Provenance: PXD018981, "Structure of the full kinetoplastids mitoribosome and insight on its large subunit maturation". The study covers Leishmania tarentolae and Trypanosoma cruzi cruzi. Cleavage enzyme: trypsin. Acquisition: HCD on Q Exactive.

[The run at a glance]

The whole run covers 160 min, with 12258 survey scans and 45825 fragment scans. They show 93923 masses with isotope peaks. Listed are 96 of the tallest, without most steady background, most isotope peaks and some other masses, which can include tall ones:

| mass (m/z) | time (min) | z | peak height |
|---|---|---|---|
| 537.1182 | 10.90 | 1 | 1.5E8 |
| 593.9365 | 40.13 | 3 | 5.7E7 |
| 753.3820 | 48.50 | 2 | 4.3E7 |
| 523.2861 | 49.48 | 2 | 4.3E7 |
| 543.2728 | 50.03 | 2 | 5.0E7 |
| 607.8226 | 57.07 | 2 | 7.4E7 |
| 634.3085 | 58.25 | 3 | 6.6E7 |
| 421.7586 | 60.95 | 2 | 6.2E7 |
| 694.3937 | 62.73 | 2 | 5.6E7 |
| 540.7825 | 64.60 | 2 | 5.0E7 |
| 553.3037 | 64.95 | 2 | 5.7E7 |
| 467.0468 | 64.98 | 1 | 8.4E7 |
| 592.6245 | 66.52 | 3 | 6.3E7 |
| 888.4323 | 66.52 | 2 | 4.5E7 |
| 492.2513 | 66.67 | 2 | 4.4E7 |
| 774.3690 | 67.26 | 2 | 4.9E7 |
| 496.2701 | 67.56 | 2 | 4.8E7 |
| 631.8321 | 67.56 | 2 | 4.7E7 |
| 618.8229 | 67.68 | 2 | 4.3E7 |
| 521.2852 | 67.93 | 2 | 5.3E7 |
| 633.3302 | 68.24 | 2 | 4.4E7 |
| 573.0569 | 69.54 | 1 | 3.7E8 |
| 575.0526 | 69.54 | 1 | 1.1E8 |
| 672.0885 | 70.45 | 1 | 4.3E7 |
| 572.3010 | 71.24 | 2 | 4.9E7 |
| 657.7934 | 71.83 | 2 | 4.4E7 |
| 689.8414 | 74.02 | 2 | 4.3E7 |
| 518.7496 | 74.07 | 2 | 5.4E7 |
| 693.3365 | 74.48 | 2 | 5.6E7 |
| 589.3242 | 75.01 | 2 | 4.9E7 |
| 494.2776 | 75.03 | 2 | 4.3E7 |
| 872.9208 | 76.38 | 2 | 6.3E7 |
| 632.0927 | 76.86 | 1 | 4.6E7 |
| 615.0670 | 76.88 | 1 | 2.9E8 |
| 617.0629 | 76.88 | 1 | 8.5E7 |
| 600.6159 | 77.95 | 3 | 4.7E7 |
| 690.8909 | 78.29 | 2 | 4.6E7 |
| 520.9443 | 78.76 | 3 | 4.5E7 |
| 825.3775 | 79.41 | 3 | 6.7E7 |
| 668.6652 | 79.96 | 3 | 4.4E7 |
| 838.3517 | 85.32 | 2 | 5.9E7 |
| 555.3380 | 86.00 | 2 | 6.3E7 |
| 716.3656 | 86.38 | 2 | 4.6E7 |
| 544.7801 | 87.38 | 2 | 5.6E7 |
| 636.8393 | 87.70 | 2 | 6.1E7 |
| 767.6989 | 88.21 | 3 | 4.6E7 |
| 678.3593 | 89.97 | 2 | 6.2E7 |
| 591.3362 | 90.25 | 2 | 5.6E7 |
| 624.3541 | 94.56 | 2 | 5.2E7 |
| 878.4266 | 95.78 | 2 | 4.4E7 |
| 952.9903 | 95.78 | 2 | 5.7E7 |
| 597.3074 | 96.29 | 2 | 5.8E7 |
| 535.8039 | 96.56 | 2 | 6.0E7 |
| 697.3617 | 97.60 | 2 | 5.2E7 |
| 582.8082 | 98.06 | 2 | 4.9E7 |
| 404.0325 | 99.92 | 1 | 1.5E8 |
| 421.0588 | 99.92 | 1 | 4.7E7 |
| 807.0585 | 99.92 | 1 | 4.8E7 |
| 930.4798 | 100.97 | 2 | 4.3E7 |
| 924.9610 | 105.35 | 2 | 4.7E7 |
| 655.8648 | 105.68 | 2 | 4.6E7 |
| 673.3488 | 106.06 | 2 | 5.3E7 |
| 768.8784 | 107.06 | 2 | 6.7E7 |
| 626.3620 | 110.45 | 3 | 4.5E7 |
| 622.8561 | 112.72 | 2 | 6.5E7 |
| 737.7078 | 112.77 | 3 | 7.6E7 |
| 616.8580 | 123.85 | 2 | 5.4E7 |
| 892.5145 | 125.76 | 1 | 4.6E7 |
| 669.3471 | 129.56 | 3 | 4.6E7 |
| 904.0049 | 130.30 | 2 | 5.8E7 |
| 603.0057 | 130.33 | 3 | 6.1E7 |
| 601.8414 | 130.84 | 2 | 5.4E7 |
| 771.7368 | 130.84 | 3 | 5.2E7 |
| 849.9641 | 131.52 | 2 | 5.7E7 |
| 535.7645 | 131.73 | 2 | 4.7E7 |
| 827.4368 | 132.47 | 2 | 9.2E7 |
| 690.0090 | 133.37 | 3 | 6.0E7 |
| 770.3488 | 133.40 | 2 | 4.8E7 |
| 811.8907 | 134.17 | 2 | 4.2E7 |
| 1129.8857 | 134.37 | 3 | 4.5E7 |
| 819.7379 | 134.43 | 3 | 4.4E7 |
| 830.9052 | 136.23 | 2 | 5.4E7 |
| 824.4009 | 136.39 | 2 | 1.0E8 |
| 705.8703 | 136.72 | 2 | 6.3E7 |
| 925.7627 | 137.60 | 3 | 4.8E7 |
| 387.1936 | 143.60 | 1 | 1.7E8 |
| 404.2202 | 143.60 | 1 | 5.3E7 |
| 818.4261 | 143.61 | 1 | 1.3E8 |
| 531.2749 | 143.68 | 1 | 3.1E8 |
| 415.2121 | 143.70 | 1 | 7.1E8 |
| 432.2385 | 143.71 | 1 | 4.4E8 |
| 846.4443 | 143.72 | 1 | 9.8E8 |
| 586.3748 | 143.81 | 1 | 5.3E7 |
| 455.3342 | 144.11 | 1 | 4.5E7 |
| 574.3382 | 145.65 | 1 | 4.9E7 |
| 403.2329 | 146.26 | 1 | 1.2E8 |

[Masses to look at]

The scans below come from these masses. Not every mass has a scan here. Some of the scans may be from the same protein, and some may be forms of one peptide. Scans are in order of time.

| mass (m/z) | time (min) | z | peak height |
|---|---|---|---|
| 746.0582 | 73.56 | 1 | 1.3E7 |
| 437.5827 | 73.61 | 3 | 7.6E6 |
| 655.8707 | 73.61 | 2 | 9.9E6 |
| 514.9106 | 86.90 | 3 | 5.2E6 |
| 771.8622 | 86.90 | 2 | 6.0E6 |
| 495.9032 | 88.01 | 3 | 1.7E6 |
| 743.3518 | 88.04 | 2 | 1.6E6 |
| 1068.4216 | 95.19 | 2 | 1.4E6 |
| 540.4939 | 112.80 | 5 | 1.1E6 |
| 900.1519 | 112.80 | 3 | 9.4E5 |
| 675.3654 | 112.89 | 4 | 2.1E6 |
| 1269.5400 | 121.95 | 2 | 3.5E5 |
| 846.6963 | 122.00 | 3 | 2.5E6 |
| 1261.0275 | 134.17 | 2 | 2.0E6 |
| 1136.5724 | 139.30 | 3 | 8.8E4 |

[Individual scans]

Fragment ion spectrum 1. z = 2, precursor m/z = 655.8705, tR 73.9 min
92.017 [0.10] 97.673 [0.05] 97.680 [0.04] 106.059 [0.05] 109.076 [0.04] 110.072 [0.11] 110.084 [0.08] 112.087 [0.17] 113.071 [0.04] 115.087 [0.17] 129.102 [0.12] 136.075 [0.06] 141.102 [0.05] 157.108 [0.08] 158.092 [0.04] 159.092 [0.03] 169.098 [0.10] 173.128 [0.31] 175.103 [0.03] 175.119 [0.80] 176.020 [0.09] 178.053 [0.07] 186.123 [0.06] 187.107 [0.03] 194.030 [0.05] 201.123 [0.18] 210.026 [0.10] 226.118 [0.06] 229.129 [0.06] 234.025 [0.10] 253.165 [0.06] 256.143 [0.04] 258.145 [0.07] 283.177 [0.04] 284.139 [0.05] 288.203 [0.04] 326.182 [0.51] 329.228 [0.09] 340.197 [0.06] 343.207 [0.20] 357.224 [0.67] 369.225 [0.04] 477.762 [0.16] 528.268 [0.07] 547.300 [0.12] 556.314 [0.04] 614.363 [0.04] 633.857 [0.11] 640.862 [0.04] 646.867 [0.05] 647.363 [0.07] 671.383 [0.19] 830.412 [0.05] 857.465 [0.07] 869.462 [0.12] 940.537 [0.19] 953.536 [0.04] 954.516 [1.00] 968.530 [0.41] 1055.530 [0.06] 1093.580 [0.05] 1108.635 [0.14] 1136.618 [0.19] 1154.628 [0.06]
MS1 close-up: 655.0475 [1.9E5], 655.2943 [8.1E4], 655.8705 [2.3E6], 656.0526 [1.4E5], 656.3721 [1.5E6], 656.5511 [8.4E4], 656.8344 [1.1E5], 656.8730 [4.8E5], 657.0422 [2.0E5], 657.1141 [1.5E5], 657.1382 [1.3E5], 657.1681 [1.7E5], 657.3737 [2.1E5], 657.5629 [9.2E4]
Matched peaks: {"175.119": "y1 +R", "343.207": "y3 +PA", "614.363": "y6 +TAV", "671.383": "y7 +G", "857.465": "y8 +W", "954.516": "y9 +P", "477.762": "y9²⁺", "201.123": "b2 +SL", "357.224": "b3 +R", "869.462": "b8", "968.530": "b9 +V", "1136.618": "b11 +PA", "157.108": "y1-H2O", "158.092": "y1-NH3", "229.129": "y2-NH3", "326.182": "y3-NH3", "1093.580": "y10-NH3", "547.300": "y10-NH3²⁺", "340.197": "b3-NH3", "173.128": "a2", "329.228": "a3", "940.537": "a9", "646.867": "precursor-H2O²⁺", "647.363": "precursor-NH3²⁺", "141.102": "int PA-CO", "169.098": "int PA", "256.143": "int PW-CO", "284.139": "int PW", "112.087": "imm(R-NH3)", "159.092": "imm(W)"}
Putative IDs: {"SLRPWGTAVPAR": 0.99}
Source protein: Superoxide dismutase, putative (LtaPh_3027600, A0A640KMR3)

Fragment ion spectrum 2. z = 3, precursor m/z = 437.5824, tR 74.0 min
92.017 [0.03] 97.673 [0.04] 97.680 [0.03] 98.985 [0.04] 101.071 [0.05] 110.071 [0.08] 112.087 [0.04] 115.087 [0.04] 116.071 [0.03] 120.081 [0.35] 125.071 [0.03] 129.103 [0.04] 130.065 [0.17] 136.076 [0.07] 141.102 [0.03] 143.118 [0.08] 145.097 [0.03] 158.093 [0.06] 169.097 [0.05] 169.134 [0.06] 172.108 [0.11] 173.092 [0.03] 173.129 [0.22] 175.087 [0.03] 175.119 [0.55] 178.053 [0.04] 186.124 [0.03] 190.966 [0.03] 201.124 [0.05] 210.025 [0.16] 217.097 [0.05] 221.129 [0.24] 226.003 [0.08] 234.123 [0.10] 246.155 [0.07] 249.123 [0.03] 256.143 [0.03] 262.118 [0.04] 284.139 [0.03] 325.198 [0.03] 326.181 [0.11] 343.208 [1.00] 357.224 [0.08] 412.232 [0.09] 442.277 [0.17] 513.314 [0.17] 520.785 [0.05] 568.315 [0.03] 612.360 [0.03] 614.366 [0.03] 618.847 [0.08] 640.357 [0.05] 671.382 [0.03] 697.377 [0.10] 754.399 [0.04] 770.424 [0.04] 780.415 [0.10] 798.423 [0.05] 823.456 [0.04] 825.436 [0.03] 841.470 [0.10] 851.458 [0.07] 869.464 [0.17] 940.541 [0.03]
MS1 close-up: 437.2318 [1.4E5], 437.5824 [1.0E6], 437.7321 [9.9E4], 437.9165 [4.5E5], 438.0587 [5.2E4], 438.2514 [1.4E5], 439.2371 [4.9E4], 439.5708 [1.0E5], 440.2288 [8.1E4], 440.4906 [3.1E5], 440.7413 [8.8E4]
Same neutral mass as scan 1, at another charge and at about the same time. Recurring here: scan 1's b2, b3, b8, y1, y3, y6 and y7.
Matched peaks: {"175.119": "y1 +R", "246.155": "y2 +A", "343.208": "y3 +P", "172.108": "y3²⁺", "442.277": "y4 +V", "513.314": "y5 +A", "614.366": "y6 +T", "671.382": "y7 +G", "612.360": "y11²⁺", "201.124": "b2 +SL", "357.224": "b3 +R", "640.357": "b5 +PW", "697.377": "b6 +G", "798.423": "b7 +T", "869.464": "b8 +A", "158.093": "y1-NH3", "325.198": "y3-H2O", "326.181": "y3-NH3", "780.415": "b7-H2O", "851.458": "b8-H2O", "173.129": "a2", "841.470": "a8", "141.102": "int PA-CO", "145.097": "int TA-CO", "169.097": "int PA", "173.092": "int TA", "256.143": "int PW-CO", "284.139": "int PW", "112.087": "imm(R-NH3)"}
Putative IDs: {"SLRPWGTAVPAR": 0.99}
Source protein: Superoxide dismutase, putative (LtaPh_3027600, A0A640KMR3)

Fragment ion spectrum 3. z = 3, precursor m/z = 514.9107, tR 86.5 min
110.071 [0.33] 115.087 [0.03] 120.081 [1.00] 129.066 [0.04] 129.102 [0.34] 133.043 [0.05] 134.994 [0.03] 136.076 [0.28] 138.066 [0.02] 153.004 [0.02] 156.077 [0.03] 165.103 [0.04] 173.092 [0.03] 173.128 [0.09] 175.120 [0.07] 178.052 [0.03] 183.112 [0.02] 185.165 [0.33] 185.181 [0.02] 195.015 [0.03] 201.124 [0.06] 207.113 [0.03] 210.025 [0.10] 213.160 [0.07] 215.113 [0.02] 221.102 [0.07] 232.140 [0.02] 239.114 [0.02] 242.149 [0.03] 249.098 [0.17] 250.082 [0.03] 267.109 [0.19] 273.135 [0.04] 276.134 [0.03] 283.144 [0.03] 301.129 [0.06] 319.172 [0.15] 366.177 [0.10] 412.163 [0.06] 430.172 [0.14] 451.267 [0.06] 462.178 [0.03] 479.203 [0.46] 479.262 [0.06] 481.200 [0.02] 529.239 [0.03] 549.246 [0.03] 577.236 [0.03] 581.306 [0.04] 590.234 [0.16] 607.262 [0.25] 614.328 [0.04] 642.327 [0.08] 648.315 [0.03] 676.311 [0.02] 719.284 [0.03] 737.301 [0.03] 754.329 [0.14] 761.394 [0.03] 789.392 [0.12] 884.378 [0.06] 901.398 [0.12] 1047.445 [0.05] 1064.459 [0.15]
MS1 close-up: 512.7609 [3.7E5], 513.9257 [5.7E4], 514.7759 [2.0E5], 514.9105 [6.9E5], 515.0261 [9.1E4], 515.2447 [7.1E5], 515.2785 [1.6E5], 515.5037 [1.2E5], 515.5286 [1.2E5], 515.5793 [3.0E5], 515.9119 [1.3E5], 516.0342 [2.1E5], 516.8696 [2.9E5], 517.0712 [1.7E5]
Matched peaks: {"232.140": "y2 +RG", "319.172": "y3 +S", "479.203": "y4 +C[+57.0215]", "607.262": "y5 +Q", "754.329": "y6 +F", "901.398": "y7 +F", "1064.459": "y8 +Y", "213.160": "b2 +LV", "479.262": "b4 +EH", "642.327": "b5 +Y", "789.392": "b6 +F", "215.113": "y2-NH3", "462.178": "y4-NH3", "590.234": "y5-NH3", "737.301": "y6-NH3", "884.378": "y7-NH3", "185.165": "a2", "451.267": "a4", "614.328": "a5", "761.394": "a6", "239.114": "int EH-CO", "249.098": "int EH-H2O", "267.109": "int EH", "273.135": "int HY-CO", "276.134": "int FQ", "301.129": "int HY", "366.177": "int VEH", "412.163": "int EHY-H2O", "430.172": "int EHY", "529.239": "int VEHY", "577.236": "int EHYF", "110.071": "imm(H)", "120.081": "imm(F)", "133.043": "imm(C(cam))", "136.076": "imm(Y)"}
Putative IDs: {"LVEHYFFQC[+57.0215]SRG": 0.99}
Source protein: Superoxide dismutase, putative (LtaPh_3027600, A0A640KMR3)

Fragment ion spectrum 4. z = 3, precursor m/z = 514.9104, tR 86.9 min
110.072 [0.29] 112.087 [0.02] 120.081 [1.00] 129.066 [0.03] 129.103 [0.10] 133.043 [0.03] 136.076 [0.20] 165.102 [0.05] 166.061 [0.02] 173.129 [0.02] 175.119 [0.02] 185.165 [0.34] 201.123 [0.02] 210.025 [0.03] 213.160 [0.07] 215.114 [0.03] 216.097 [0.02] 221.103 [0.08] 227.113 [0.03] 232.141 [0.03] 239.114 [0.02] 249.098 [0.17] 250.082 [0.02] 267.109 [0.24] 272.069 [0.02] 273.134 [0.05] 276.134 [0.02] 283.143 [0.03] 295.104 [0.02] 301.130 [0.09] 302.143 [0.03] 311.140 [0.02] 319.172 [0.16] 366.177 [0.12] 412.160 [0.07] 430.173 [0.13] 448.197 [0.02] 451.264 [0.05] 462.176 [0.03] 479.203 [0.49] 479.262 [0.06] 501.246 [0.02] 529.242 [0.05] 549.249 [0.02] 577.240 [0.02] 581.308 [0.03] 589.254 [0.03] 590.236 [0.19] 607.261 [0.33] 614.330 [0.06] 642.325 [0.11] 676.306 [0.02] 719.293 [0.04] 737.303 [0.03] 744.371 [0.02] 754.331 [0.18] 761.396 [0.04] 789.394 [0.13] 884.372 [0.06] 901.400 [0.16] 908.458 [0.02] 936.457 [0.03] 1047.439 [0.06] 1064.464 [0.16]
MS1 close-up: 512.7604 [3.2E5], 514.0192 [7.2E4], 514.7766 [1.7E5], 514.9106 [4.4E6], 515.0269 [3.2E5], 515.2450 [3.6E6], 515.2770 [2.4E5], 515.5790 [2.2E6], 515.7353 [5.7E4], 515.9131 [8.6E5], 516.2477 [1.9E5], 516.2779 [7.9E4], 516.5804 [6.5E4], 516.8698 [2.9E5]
Same precursor as scan 3 and at about the same time. Recurring here: that scan's b6, y2, y3, y4, y5, y6, y7 and y8.
Matched peaks: {"232.141": "y2 +RG", "319.172": "y3 +S", "479.203": "y4 +C[+57.0215]", "607.261": "y5 +Q", "754.331": "y6 +F", "901.400": "y7 +F", "1064.464": "y8 +Y", "213.160": "b2 +LV", "479.262": "b4 +EH", "642.325": "b5 +Y", "789.394": "b6 +F", "936.457": "b7 +F", "215.114": "y2-NH3", "302.143": "y3-NH3", "462.176": "y4-NH3", "589.254": "y5-H2O", "590.236": "y5-NH3", "737.303": "y6-NH3", "884.372": "y7-NH3", "1047.439": "y8-NH3", "185.165": "a2", "451.264": "a4", "614.330": "a5", "761.396": "a6", "239.114": "int EH-CO", "249.098": "int EH-H2O", "267.109": "int EH", "273.134": "int HY-CO", "276.134": "int FQ", "283.143": "int YF-CO", "301.130": "int HY", "311.140": "int YF", "366.177": "int VEH", "412.160": "int EHY-H2O", "430.173": "int EHY", "448.197": "int HYF", "529.242": "int VEHY", "577.240": "int EHYF", "110.072": "imm(H)", "112.087": "imm(R-NH3)", "120.081": "imm(F)", "133.043": "imm(C(cam))", "136.076": "imm(Y)"}
Putative IDs: {"LVEHYFFQC[+57.0215]SRG": 0.99}
Source protein: Superoxide dismutase, putative (LtaPh_3027600, A0A640KMR3)

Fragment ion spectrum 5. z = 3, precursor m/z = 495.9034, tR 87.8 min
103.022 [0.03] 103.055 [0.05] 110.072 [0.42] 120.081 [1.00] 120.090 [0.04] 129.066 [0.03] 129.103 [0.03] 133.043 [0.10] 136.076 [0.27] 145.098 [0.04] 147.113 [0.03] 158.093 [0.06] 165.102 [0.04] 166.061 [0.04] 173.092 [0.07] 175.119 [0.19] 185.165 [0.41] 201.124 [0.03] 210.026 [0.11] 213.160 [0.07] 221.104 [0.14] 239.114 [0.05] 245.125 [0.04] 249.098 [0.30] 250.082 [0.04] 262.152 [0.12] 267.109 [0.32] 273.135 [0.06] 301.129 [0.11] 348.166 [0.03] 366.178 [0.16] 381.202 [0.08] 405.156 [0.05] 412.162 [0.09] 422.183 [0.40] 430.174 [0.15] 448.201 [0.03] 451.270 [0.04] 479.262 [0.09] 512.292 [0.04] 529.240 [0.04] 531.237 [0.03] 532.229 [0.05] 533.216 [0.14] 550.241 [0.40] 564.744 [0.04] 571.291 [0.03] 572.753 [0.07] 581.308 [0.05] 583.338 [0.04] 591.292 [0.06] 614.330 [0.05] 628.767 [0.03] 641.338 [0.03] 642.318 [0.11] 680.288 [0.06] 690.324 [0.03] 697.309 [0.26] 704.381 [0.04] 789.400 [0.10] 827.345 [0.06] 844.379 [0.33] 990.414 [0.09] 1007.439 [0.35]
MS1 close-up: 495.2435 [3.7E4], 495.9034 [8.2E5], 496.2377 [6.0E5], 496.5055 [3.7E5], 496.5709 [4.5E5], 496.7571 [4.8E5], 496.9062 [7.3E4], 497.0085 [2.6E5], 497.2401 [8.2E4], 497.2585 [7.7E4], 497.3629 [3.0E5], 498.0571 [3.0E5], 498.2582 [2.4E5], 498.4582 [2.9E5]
Compared with scan 4, this peptide measures about 57.02 Da lighter. Recurring here: that scan's b2, b4 and b6. Moved by the same mass: that scan's y2 to 175.119 (y1 here), y3 to 262.152 (y2 here), y4 to 422.183 (y3 here), y5 to 550.241 (y4 here), y6 to 697.309 (y5 here).
Matched peaks: {"175.119": "y1 +R", "262.152": "y2 +S", "422.183": "y3 +C[+57.0215]", "550.241": "y4 +Q", "697.309": "y5 +F", "844.379": "y6 +F", "1007.439": "y7 +Y", "572.753": "y8²⁺ +H", "213.160": "b2 +LV", "479.262": "b4 +EH", "789.400": "b6 +YF", "158.093": "y1-NH3", "245.125": "y2-NH3", "405.156": "y3-NH3", "532.229": "y4-H2O", "533.216": "y4-NH3", "267.109": "y4-NH3²⁺", "680.288": "y5-NH3", "827.345": "y6-NH3", "990.414": "y7-NH3", "628.767": "y9-NH3²⁺", "185.165": "a2", "451.270": "a4", "273.135": "int HY-CO", "301.129": "int HY", "348.166": "int VEH-H2O", "366.178": "int VEH", "412.162": "int EHY-H2O", "430.174": "int EHY", "448.201": "int HYF", "529.240": "int VEHY", "110.072": "imm(H)", "120.081": "imm(F)", "133.043": "imm(C(cam))", "136.076": "imm(Y)"}
Putative IDs: {"LVEHYFFQC[+57.0215]SR": 0.99}
Source protein: Superoxide dismutase, putative (LtaPh_3027600, A0A640KMR3)

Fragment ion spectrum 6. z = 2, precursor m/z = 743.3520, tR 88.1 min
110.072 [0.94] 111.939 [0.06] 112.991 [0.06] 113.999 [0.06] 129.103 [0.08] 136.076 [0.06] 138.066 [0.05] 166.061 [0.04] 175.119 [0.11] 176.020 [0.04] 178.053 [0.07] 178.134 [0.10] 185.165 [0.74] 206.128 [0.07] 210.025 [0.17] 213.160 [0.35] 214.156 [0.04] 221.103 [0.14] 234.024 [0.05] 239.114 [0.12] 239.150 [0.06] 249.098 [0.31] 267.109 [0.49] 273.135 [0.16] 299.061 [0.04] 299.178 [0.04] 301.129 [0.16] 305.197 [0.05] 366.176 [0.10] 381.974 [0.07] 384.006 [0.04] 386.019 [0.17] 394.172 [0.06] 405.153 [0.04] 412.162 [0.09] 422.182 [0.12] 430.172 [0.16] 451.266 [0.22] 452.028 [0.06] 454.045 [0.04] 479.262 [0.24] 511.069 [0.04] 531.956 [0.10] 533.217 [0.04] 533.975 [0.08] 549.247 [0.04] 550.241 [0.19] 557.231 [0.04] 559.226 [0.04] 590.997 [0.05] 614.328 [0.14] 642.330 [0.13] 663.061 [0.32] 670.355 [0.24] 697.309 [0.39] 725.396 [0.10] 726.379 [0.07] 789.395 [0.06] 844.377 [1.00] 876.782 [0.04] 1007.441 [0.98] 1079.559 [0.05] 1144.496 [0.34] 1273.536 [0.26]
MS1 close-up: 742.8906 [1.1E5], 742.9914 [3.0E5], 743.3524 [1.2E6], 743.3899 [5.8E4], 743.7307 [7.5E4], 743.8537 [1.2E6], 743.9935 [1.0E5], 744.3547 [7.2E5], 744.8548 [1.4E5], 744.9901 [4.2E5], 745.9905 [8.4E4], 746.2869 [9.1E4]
Same neutral mass as scan 5, at another charge and at about the same time. The peaks in common include scan 5's b4, b6, y1, y3, y4, y5, y6 and y7.
Matched peaks: {"175.119": "y1 +R", "422.182": "y3 +C[+57.0215]S", "550.241": "y4 +Q", "697.309": "y5 +F", "844.377": "y6 +F", "1007.441": "y7 +Y", "1144.496": "y8 +H", "1273.536": "y9 +E", "213.160": "b2 +LV", "479.262": "b4 +EH", "642.330": "b5 +Y", "789.395": "b6 +F", "405.153": "y3-NH3", "533.217": "y4-NH3", "185.165": "a2", "451.266": "a4", "614.328": "a5", "239.114": "int EH-CO", "249.098": "int EH-H2O", "267.109": "int EH", "273.135": "int HY-CO", "301.129": "int HY", "366.176": "int VEH", "412.162": "int EHY-H2O", "430.172": "int EHY", "110.072": "imm(H)", "136.076": "imm(Y)"}
Putative IDs: {"LVEHYFFQC[+57.0215]SR": 0.99}
Source protein: Superoxide dismutase, putative (LtaPh_3027600, A0A640KMR3)

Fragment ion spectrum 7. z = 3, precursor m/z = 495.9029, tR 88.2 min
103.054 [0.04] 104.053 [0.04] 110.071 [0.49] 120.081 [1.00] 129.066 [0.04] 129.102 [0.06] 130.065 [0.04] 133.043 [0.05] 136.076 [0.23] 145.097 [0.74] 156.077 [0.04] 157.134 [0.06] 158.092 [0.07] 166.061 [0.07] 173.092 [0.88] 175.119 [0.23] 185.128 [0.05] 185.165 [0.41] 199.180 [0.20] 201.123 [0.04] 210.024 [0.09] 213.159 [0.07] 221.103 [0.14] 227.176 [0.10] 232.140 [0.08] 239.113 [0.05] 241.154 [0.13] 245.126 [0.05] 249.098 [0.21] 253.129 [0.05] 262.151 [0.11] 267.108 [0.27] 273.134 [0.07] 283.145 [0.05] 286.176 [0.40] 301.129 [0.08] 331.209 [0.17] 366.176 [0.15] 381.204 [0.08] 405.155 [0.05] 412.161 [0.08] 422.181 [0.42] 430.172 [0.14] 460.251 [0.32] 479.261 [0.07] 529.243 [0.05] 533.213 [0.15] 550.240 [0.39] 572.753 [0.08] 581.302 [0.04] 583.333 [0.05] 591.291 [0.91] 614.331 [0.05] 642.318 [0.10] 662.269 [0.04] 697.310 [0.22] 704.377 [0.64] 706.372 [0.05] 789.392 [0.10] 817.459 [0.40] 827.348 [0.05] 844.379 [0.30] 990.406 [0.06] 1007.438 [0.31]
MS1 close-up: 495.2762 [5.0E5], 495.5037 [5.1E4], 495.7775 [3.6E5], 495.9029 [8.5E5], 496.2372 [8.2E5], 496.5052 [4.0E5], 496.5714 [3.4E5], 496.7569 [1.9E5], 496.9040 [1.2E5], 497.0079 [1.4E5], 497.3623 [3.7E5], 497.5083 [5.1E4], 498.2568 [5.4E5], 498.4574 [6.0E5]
The same precursor as scan 5 and at about the same time. The peaks in common include that scan's y1, y2, y3, y4, y5, y6, y7 and y8²⁺.
Matched peaks: {"175.119": "y1 +R", "262.151": "y2 +S", "422.181": "y3 +C[+57.0215]", "550.240": "y4 +Q", "697.310": "y5 +F", "844.379": "y6 +F", "1007.438": "y7 +Y", "572.753": "y8²⁺ +H", "213.159": "b2 +LV", "479.261": "b4 +EH", "642.318": "b5 +Y", "789.392": "b6 +F", "158.092": "y1-NH3", "245.126": "y2-NH3", "405.155": "y3-NH3", "533.213": "y4-NH3", "267.108": "y4-NH3²⁺", "827.348": "y6-NH3", "990.406": "y7-NH3", "185.165": "a2", "614.331": "a5", "273.134": "int HY-CO", "301.129": "int HY", "366.176": "int VEH", "412.161": "int EHY-H2O", "430.172": "int EHY", "529.243": "int VEHY", "110.071": "imm(H)", "120.081": "imm(F)", "133.043": "imm(C(cam))", "136.076": "imm(Y)"}
Putative IDs: {"LVEHYFFQC[+57.0215]SR": 0.99}
Source protein: Superoxide dismutase, putative (LtaPh_3027600, A0A640KMR3)

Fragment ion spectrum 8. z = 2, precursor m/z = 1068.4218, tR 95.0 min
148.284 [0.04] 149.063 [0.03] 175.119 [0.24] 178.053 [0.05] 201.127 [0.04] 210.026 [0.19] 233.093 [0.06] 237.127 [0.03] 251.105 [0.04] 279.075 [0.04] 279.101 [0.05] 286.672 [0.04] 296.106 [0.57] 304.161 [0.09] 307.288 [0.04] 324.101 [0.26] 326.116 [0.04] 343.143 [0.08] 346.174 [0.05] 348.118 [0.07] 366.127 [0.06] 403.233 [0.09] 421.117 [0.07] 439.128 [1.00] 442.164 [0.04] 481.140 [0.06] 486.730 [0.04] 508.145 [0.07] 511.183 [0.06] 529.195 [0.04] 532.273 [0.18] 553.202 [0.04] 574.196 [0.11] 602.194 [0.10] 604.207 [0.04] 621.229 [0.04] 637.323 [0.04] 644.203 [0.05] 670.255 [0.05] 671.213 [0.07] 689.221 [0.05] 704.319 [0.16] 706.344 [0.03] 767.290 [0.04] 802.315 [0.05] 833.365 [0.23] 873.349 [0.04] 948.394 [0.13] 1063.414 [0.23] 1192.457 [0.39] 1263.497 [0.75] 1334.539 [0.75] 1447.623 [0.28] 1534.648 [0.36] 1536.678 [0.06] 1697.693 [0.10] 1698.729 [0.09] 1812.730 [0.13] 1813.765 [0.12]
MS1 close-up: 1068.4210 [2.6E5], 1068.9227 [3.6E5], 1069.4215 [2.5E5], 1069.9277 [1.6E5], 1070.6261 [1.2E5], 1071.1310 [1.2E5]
Matched peaks: {"175.119": "y1 +R", "304.161": "y2 +E", "403.233": "y3 +V", "532.273": "y4 +E", "704.319": "y6 +GD", "833.365": "y7 +E", "948.394": "y8 +D", "1063.414": "y9 +D", "1192.457": "y10 +E", "1263.497": "y11 +A", "1334.539": "y12 +A", "1447.623": "y13 +L", "1534.648": "y14 +S", "1697.693": "y15 +Y", "1812.730": "y16 +D", "324.101": "b2 +C[+57.0215]Y", "439.128": "b3 +D", "602.194": "b4 +Y", "689.221": "b5 +S", "802.315": "b6 +L", "873.349": "b7 +A", "421.117": "b3-H2O", "671.213": "b5-H2O", "296.106": "a2", "574.196": "a4", "233.093": "int YS-H2O", "251.105": "int YS", "348.118": "int DYS-H2O", "366.127": "int DYS", "442.164": "int YDY", "529.195": "int YDYS"}
Putative IDs: {"C[+57.0215]YDYSLAAEDDEGDEVER": 0.99}
Source protein: Superoxide dismutase, putative (LtaPh_3027600, A0A640KMR3)

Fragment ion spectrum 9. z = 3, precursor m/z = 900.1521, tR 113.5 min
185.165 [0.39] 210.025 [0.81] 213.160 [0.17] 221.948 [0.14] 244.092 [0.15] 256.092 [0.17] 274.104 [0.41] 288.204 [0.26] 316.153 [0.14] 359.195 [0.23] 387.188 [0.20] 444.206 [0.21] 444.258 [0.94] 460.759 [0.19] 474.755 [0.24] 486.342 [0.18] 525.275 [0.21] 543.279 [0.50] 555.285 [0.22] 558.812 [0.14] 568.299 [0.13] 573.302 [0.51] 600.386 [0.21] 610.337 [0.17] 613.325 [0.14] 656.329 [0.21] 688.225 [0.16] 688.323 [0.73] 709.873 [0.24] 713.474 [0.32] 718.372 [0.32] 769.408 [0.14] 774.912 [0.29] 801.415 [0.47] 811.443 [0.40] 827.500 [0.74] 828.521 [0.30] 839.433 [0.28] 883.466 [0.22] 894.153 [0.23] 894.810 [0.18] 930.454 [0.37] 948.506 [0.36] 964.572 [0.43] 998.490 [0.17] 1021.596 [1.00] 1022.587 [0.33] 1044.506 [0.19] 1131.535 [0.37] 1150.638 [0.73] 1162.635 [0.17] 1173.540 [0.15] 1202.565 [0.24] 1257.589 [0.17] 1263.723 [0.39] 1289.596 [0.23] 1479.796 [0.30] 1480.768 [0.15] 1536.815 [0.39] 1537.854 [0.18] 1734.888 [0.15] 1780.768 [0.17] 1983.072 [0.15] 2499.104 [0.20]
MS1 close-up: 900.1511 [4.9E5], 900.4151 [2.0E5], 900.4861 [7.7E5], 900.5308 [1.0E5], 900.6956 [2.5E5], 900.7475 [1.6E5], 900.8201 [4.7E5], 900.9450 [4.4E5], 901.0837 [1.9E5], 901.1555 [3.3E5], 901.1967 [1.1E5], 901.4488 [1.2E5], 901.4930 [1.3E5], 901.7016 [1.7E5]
Matched peaks: {"288.204": "y2 +IR", "486.342": "y4 +VV", "600.386": "y5 +N", "713.474": "y6 +L", "964.572": "y8 +HN", "1021.596": "y9 +G", "1150.638": "y10 +E", "1263.723": "y11 +L", "1479.796": "y13 +SE", "1536.815": "y14 +G", "811.443": "b8", "948.506": "b9 +H", "474.755": "b9²⁺", "525.275": "b10²⁺ +T", "1162.635": "b11 +L", "610.337": "b12²⁺ +G", "718.372": "b14²⁺ +SE", "774.912": "b15²⁺ +L", "839.433": "b16²⁺ +E", "1734.888": "b17 +G", "573.302": "b11-NH3²⁺", "894.153": "precursor-H2O³⁺", "185.165": "int VI-CO", "213.160": "int VI", "256.092": "int GSE-H2O", "274.104": "int GSE", "359.195": "int TLGS", "387.188": "int LGSE"}
Putative IDs: {"AAVDRLNAHTLGSELEGHNLNVVIR": 0.99}
Source protein: Superoxide dismutase, putative (LtaPh_3027600, A0A640KMR3)

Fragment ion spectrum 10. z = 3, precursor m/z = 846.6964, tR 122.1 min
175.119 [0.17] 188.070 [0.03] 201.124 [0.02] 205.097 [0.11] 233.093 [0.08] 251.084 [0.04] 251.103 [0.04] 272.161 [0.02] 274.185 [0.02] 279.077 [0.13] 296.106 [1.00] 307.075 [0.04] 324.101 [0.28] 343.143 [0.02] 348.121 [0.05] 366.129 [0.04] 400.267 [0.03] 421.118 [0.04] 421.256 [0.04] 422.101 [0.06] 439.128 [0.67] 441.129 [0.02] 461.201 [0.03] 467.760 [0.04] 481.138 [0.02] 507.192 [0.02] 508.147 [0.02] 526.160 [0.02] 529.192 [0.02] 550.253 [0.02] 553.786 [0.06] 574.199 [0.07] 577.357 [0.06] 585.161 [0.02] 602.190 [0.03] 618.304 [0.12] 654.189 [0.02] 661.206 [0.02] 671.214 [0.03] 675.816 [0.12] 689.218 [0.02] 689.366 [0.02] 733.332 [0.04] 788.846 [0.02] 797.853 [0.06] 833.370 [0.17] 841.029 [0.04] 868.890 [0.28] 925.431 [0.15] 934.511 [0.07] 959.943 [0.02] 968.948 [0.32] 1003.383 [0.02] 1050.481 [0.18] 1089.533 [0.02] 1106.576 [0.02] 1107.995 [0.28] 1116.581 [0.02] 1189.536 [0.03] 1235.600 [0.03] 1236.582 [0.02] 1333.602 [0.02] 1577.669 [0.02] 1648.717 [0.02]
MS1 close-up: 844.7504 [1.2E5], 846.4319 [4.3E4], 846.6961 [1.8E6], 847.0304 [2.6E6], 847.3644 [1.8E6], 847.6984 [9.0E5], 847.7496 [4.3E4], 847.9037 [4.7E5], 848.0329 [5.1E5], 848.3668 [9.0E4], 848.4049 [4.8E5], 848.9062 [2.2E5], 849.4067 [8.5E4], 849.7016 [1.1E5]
Against scan 8, this peptide measures about 402.24 Da heavier. The peaks in common include scan 8's b2, b3, b4, b5 and y1. Moved by the same mass: scan 8's y4 to 934.511 (y7 here), y7 to 1235.600 (y10 here).
Matched peaks: {"175.119": "y1 +R", "274.185": "y2 +V", "421.256": "y3 +F", "577.357": "y4 +R", "934.511": "y7 +EVE", "467.760": "y7²⁺", "553.786": "y9²⁺ +GD", "1235.600": "y10 +E", "618.304": "y10²⁺", "675.816": "y11²⁺ +D", "733.332": "y12²⁺ +D", "797.853": "y13²⁺ +E", "833.370": "y14²⁺ +A", "868.890": "y15²⁺ +A", "925.431": "y16²⁺ +L", "968.948": "y17²⁺ +S", "1050.481": "y18²⁺ +Y", "1107.995": "y19²⁺ +D", "324.101": "b2 +C[+57.0215]Y", "439.128": "b3 +D", "602.190": "b4 +Y", "689.218": "b5 +S", "689.366": "y5-NH3", "1089.533": "y9-NH3", "1333.602": "y11-NH3", "1577.669": "y13-NH3", "788.846": "y13-H2O²⁺", "1648.717": "y14-NH3", "959.943": "y17-H2O²⁺", "421.118": "b3-H2O", "671.214": "b5-H2O", "296.106": "a2", "574.199": "a4", "201.124": "int SL", "233.093": "int YS-H2O", "251.103": "int YS", "272.161": "int SLA", "348.121": "int DYS-H2O", "366.129": "int DYS", "529.192": "int YDYS"}
Putative IDs: {"C[+57.0215]YDYSLAAEDDEGDEVERFVR": 0.99}
Source protein: Superoxide dismutase, putative (LtaPh_3027600, A0A640KMR3)

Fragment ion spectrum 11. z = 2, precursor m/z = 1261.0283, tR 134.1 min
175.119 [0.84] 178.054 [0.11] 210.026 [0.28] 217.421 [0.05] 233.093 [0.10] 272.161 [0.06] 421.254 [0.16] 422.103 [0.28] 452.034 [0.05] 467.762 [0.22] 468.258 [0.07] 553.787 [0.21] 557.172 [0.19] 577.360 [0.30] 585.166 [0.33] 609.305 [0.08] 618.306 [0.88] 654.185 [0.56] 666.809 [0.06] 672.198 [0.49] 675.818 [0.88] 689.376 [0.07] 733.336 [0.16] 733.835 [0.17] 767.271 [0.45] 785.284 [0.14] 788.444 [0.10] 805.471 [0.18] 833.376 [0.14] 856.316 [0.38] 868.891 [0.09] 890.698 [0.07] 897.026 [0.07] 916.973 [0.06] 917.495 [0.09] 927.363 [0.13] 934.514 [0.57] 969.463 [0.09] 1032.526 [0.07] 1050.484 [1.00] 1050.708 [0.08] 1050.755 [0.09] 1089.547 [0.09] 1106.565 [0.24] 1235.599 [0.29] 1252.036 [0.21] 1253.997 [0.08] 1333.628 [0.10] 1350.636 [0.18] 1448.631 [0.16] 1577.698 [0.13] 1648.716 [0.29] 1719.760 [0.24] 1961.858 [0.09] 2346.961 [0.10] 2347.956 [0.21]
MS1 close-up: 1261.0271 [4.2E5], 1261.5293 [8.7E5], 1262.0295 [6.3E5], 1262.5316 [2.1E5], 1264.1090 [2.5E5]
Compared with scan 10, this peptide measures about 17.03 Da lighter. The peaks in common include scan 10's y7, y10, y10²⁺, y11²⁺, y12²⁺, y14²⁺, y15²⁺ and y18²⁺. Moved by the same mass: scan 10's b3 to 422.103, b4 to 585.166, b5 to 672.198.
Matched peaks: {"175.119": "y1 +R", "421.254": "y3 +FV", "577.360": "y4 +R", "805.471": "y6 +VE", "934.514": "y7 +E", "1106.565": "y9 +GD", "1235.599": "y10 +E", "618.306": "y10²⁺", "1350.636": "y11 +D", "675.818": "y11²⁺", "733.336": "y12²⁺ +D", "833.376": "y14²⁺ +AE", "868.891": "y15²⁺ +A", "1050.484": "y18²⁺ +YSL", "422.103": "b3 +C[+39.9949]YD", "585.166": "b4 +Y", "672.198": "b5 +S", "785.284": "b6 +L", "856.316": "b7 +A", "927.363": "b8 +A", "2346.961": "b20", "689.376": "y5-NH3", "788.444": "y6-NH3", "917.495": "y7-NH3", "1032.526": "y8-NH3", "1089.547": "y9-NH3", "609.305": "y10-H2O²⁺", "666.809": "y11-H2O²⁺", "1448.631": "y12-NH3", "1577.698": "y13-NH3", "1648.716": "y14-NH3", "1719.760": "y15-NH3", "654.185": "b5-H2O", "767.271": "b6-H2O", "557.172": "a4", "1252.036": "precursor-H2O²⁺", "272.161": "int SLA", "733.835": "y12²⁺ 13C", "2347.956": "b20 13C"}
Putative IDs: {"C[+39.9949]YDYSLAAEDDEGDEVERFVR": 0.70}
Source protein: Superoxide dismutase, putative (LtaPh_3027600, A0A640KMR3), if the peptide is right

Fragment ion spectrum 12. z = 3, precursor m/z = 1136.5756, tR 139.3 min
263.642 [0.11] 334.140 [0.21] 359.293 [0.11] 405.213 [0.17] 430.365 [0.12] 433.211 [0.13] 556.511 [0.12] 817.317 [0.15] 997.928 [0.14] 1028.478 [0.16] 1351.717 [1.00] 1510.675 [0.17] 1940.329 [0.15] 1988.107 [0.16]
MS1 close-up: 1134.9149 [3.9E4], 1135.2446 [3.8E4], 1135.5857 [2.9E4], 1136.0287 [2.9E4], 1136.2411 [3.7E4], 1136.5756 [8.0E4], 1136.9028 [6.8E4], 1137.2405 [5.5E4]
Matched peaks: {"1028.478": "y9", "1351.717": "y12 +PLL", "334.140": "b3 +AFD", "433.211": "b4 +V", "405.213": "a4"}
Putative IDs: {"AFDVLPFDHGTC[+57.0215]PIGSDLIPLLALNMHESAR via the M+1 peak": 0.60}
Source protein: Superoxide dismutase, putative (LtaPh_3027600, A0A640KMR3), if the peptide is right

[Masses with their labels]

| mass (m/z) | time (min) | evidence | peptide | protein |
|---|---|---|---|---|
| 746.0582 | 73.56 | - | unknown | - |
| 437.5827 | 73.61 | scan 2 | SLRPWGTAVPAR | Superoxide dismutase, putative (A0A640KMR3) |
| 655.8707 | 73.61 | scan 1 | SLRPWGTAVPAR | Superoxide dismutase, putative (A0A640KMR3) |
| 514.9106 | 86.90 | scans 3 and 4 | LVEHYFFQC[+57.0215]SRG | Superoxide dismutase, putative (A0A640KMR3) |
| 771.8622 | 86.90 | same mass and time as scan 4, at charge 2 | LVEHYFFQC[+57.0215]SRG | Superoxide dismutase, putative (A0A640KMR3) |
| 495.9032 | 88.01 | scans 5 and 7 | LVEHYFFQC[+57.0215]SR | Superoxide dismutase, putative (A0A640KMR3) |
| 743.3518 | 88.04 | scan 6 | LVEHYFFQC[+57.0215]SR | Superoxide dismutase, putative (A0A640KMR3) |
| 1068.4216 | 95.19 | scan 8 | C[+57.0215]YDYSLAAEDDEGDEVER | Superoxide dismutase, putative (A0A640KMR3) |
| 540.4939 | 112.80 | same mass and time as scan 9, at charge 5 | AAVDRLNAHTLGSELEGHNLNVVIR | Superoxide dismutase, putative (A0A640KMR3) |
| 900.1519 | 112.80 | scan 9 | AAVDRLNAHTLGSELEGHNLNVVIR | Superoxide dismutase, putative (A0A640KMR3) |
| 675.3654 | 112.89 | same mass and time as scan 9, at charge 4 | AAVDRLNAHTLGSELEGHNLNVVIR | Superoxide dismutase, putative (A0A640KMR3) |
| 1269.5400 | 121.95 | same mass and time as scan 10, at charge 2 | C[+57.0215]YDYSLAAEDDEGDEVERFVR | Superoxide dismutase, putative (A0A640KMR3) |
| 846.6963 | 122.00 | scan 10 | C[+57.0215]YDYSLAAEDDEGDEVERFVR | Superoxide dismutase, putative (A0A640KMR3) |
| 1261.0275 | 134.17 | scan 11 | C[+39.9949]YDYSLAAEDDEGDEVERFVR (uncertain) | Superoxide dismutase, putative (A0A640KMR3), if the peptide is right |
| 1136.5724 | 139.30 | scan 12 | AFDVLPFDHGTC[+57.0215]PIGSDLIPLLALNMHESAR via the M+1 peak (uncertain) | Superoxide dismutase, putative (A0A640KMR3), if the peptide is right |

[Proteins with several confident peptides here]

- Scans 1, 2, 3, 4, 5, 6, 7, 8, 9 and 10: 6 peptides of Superoxide dismutase, putative (LtaPh_3027600, A0A640KMR3). These scans cover residues 87-111, 138-149, 227-247 and 257-268 of its 268 residues. Scans 11 and 12 may belong here too.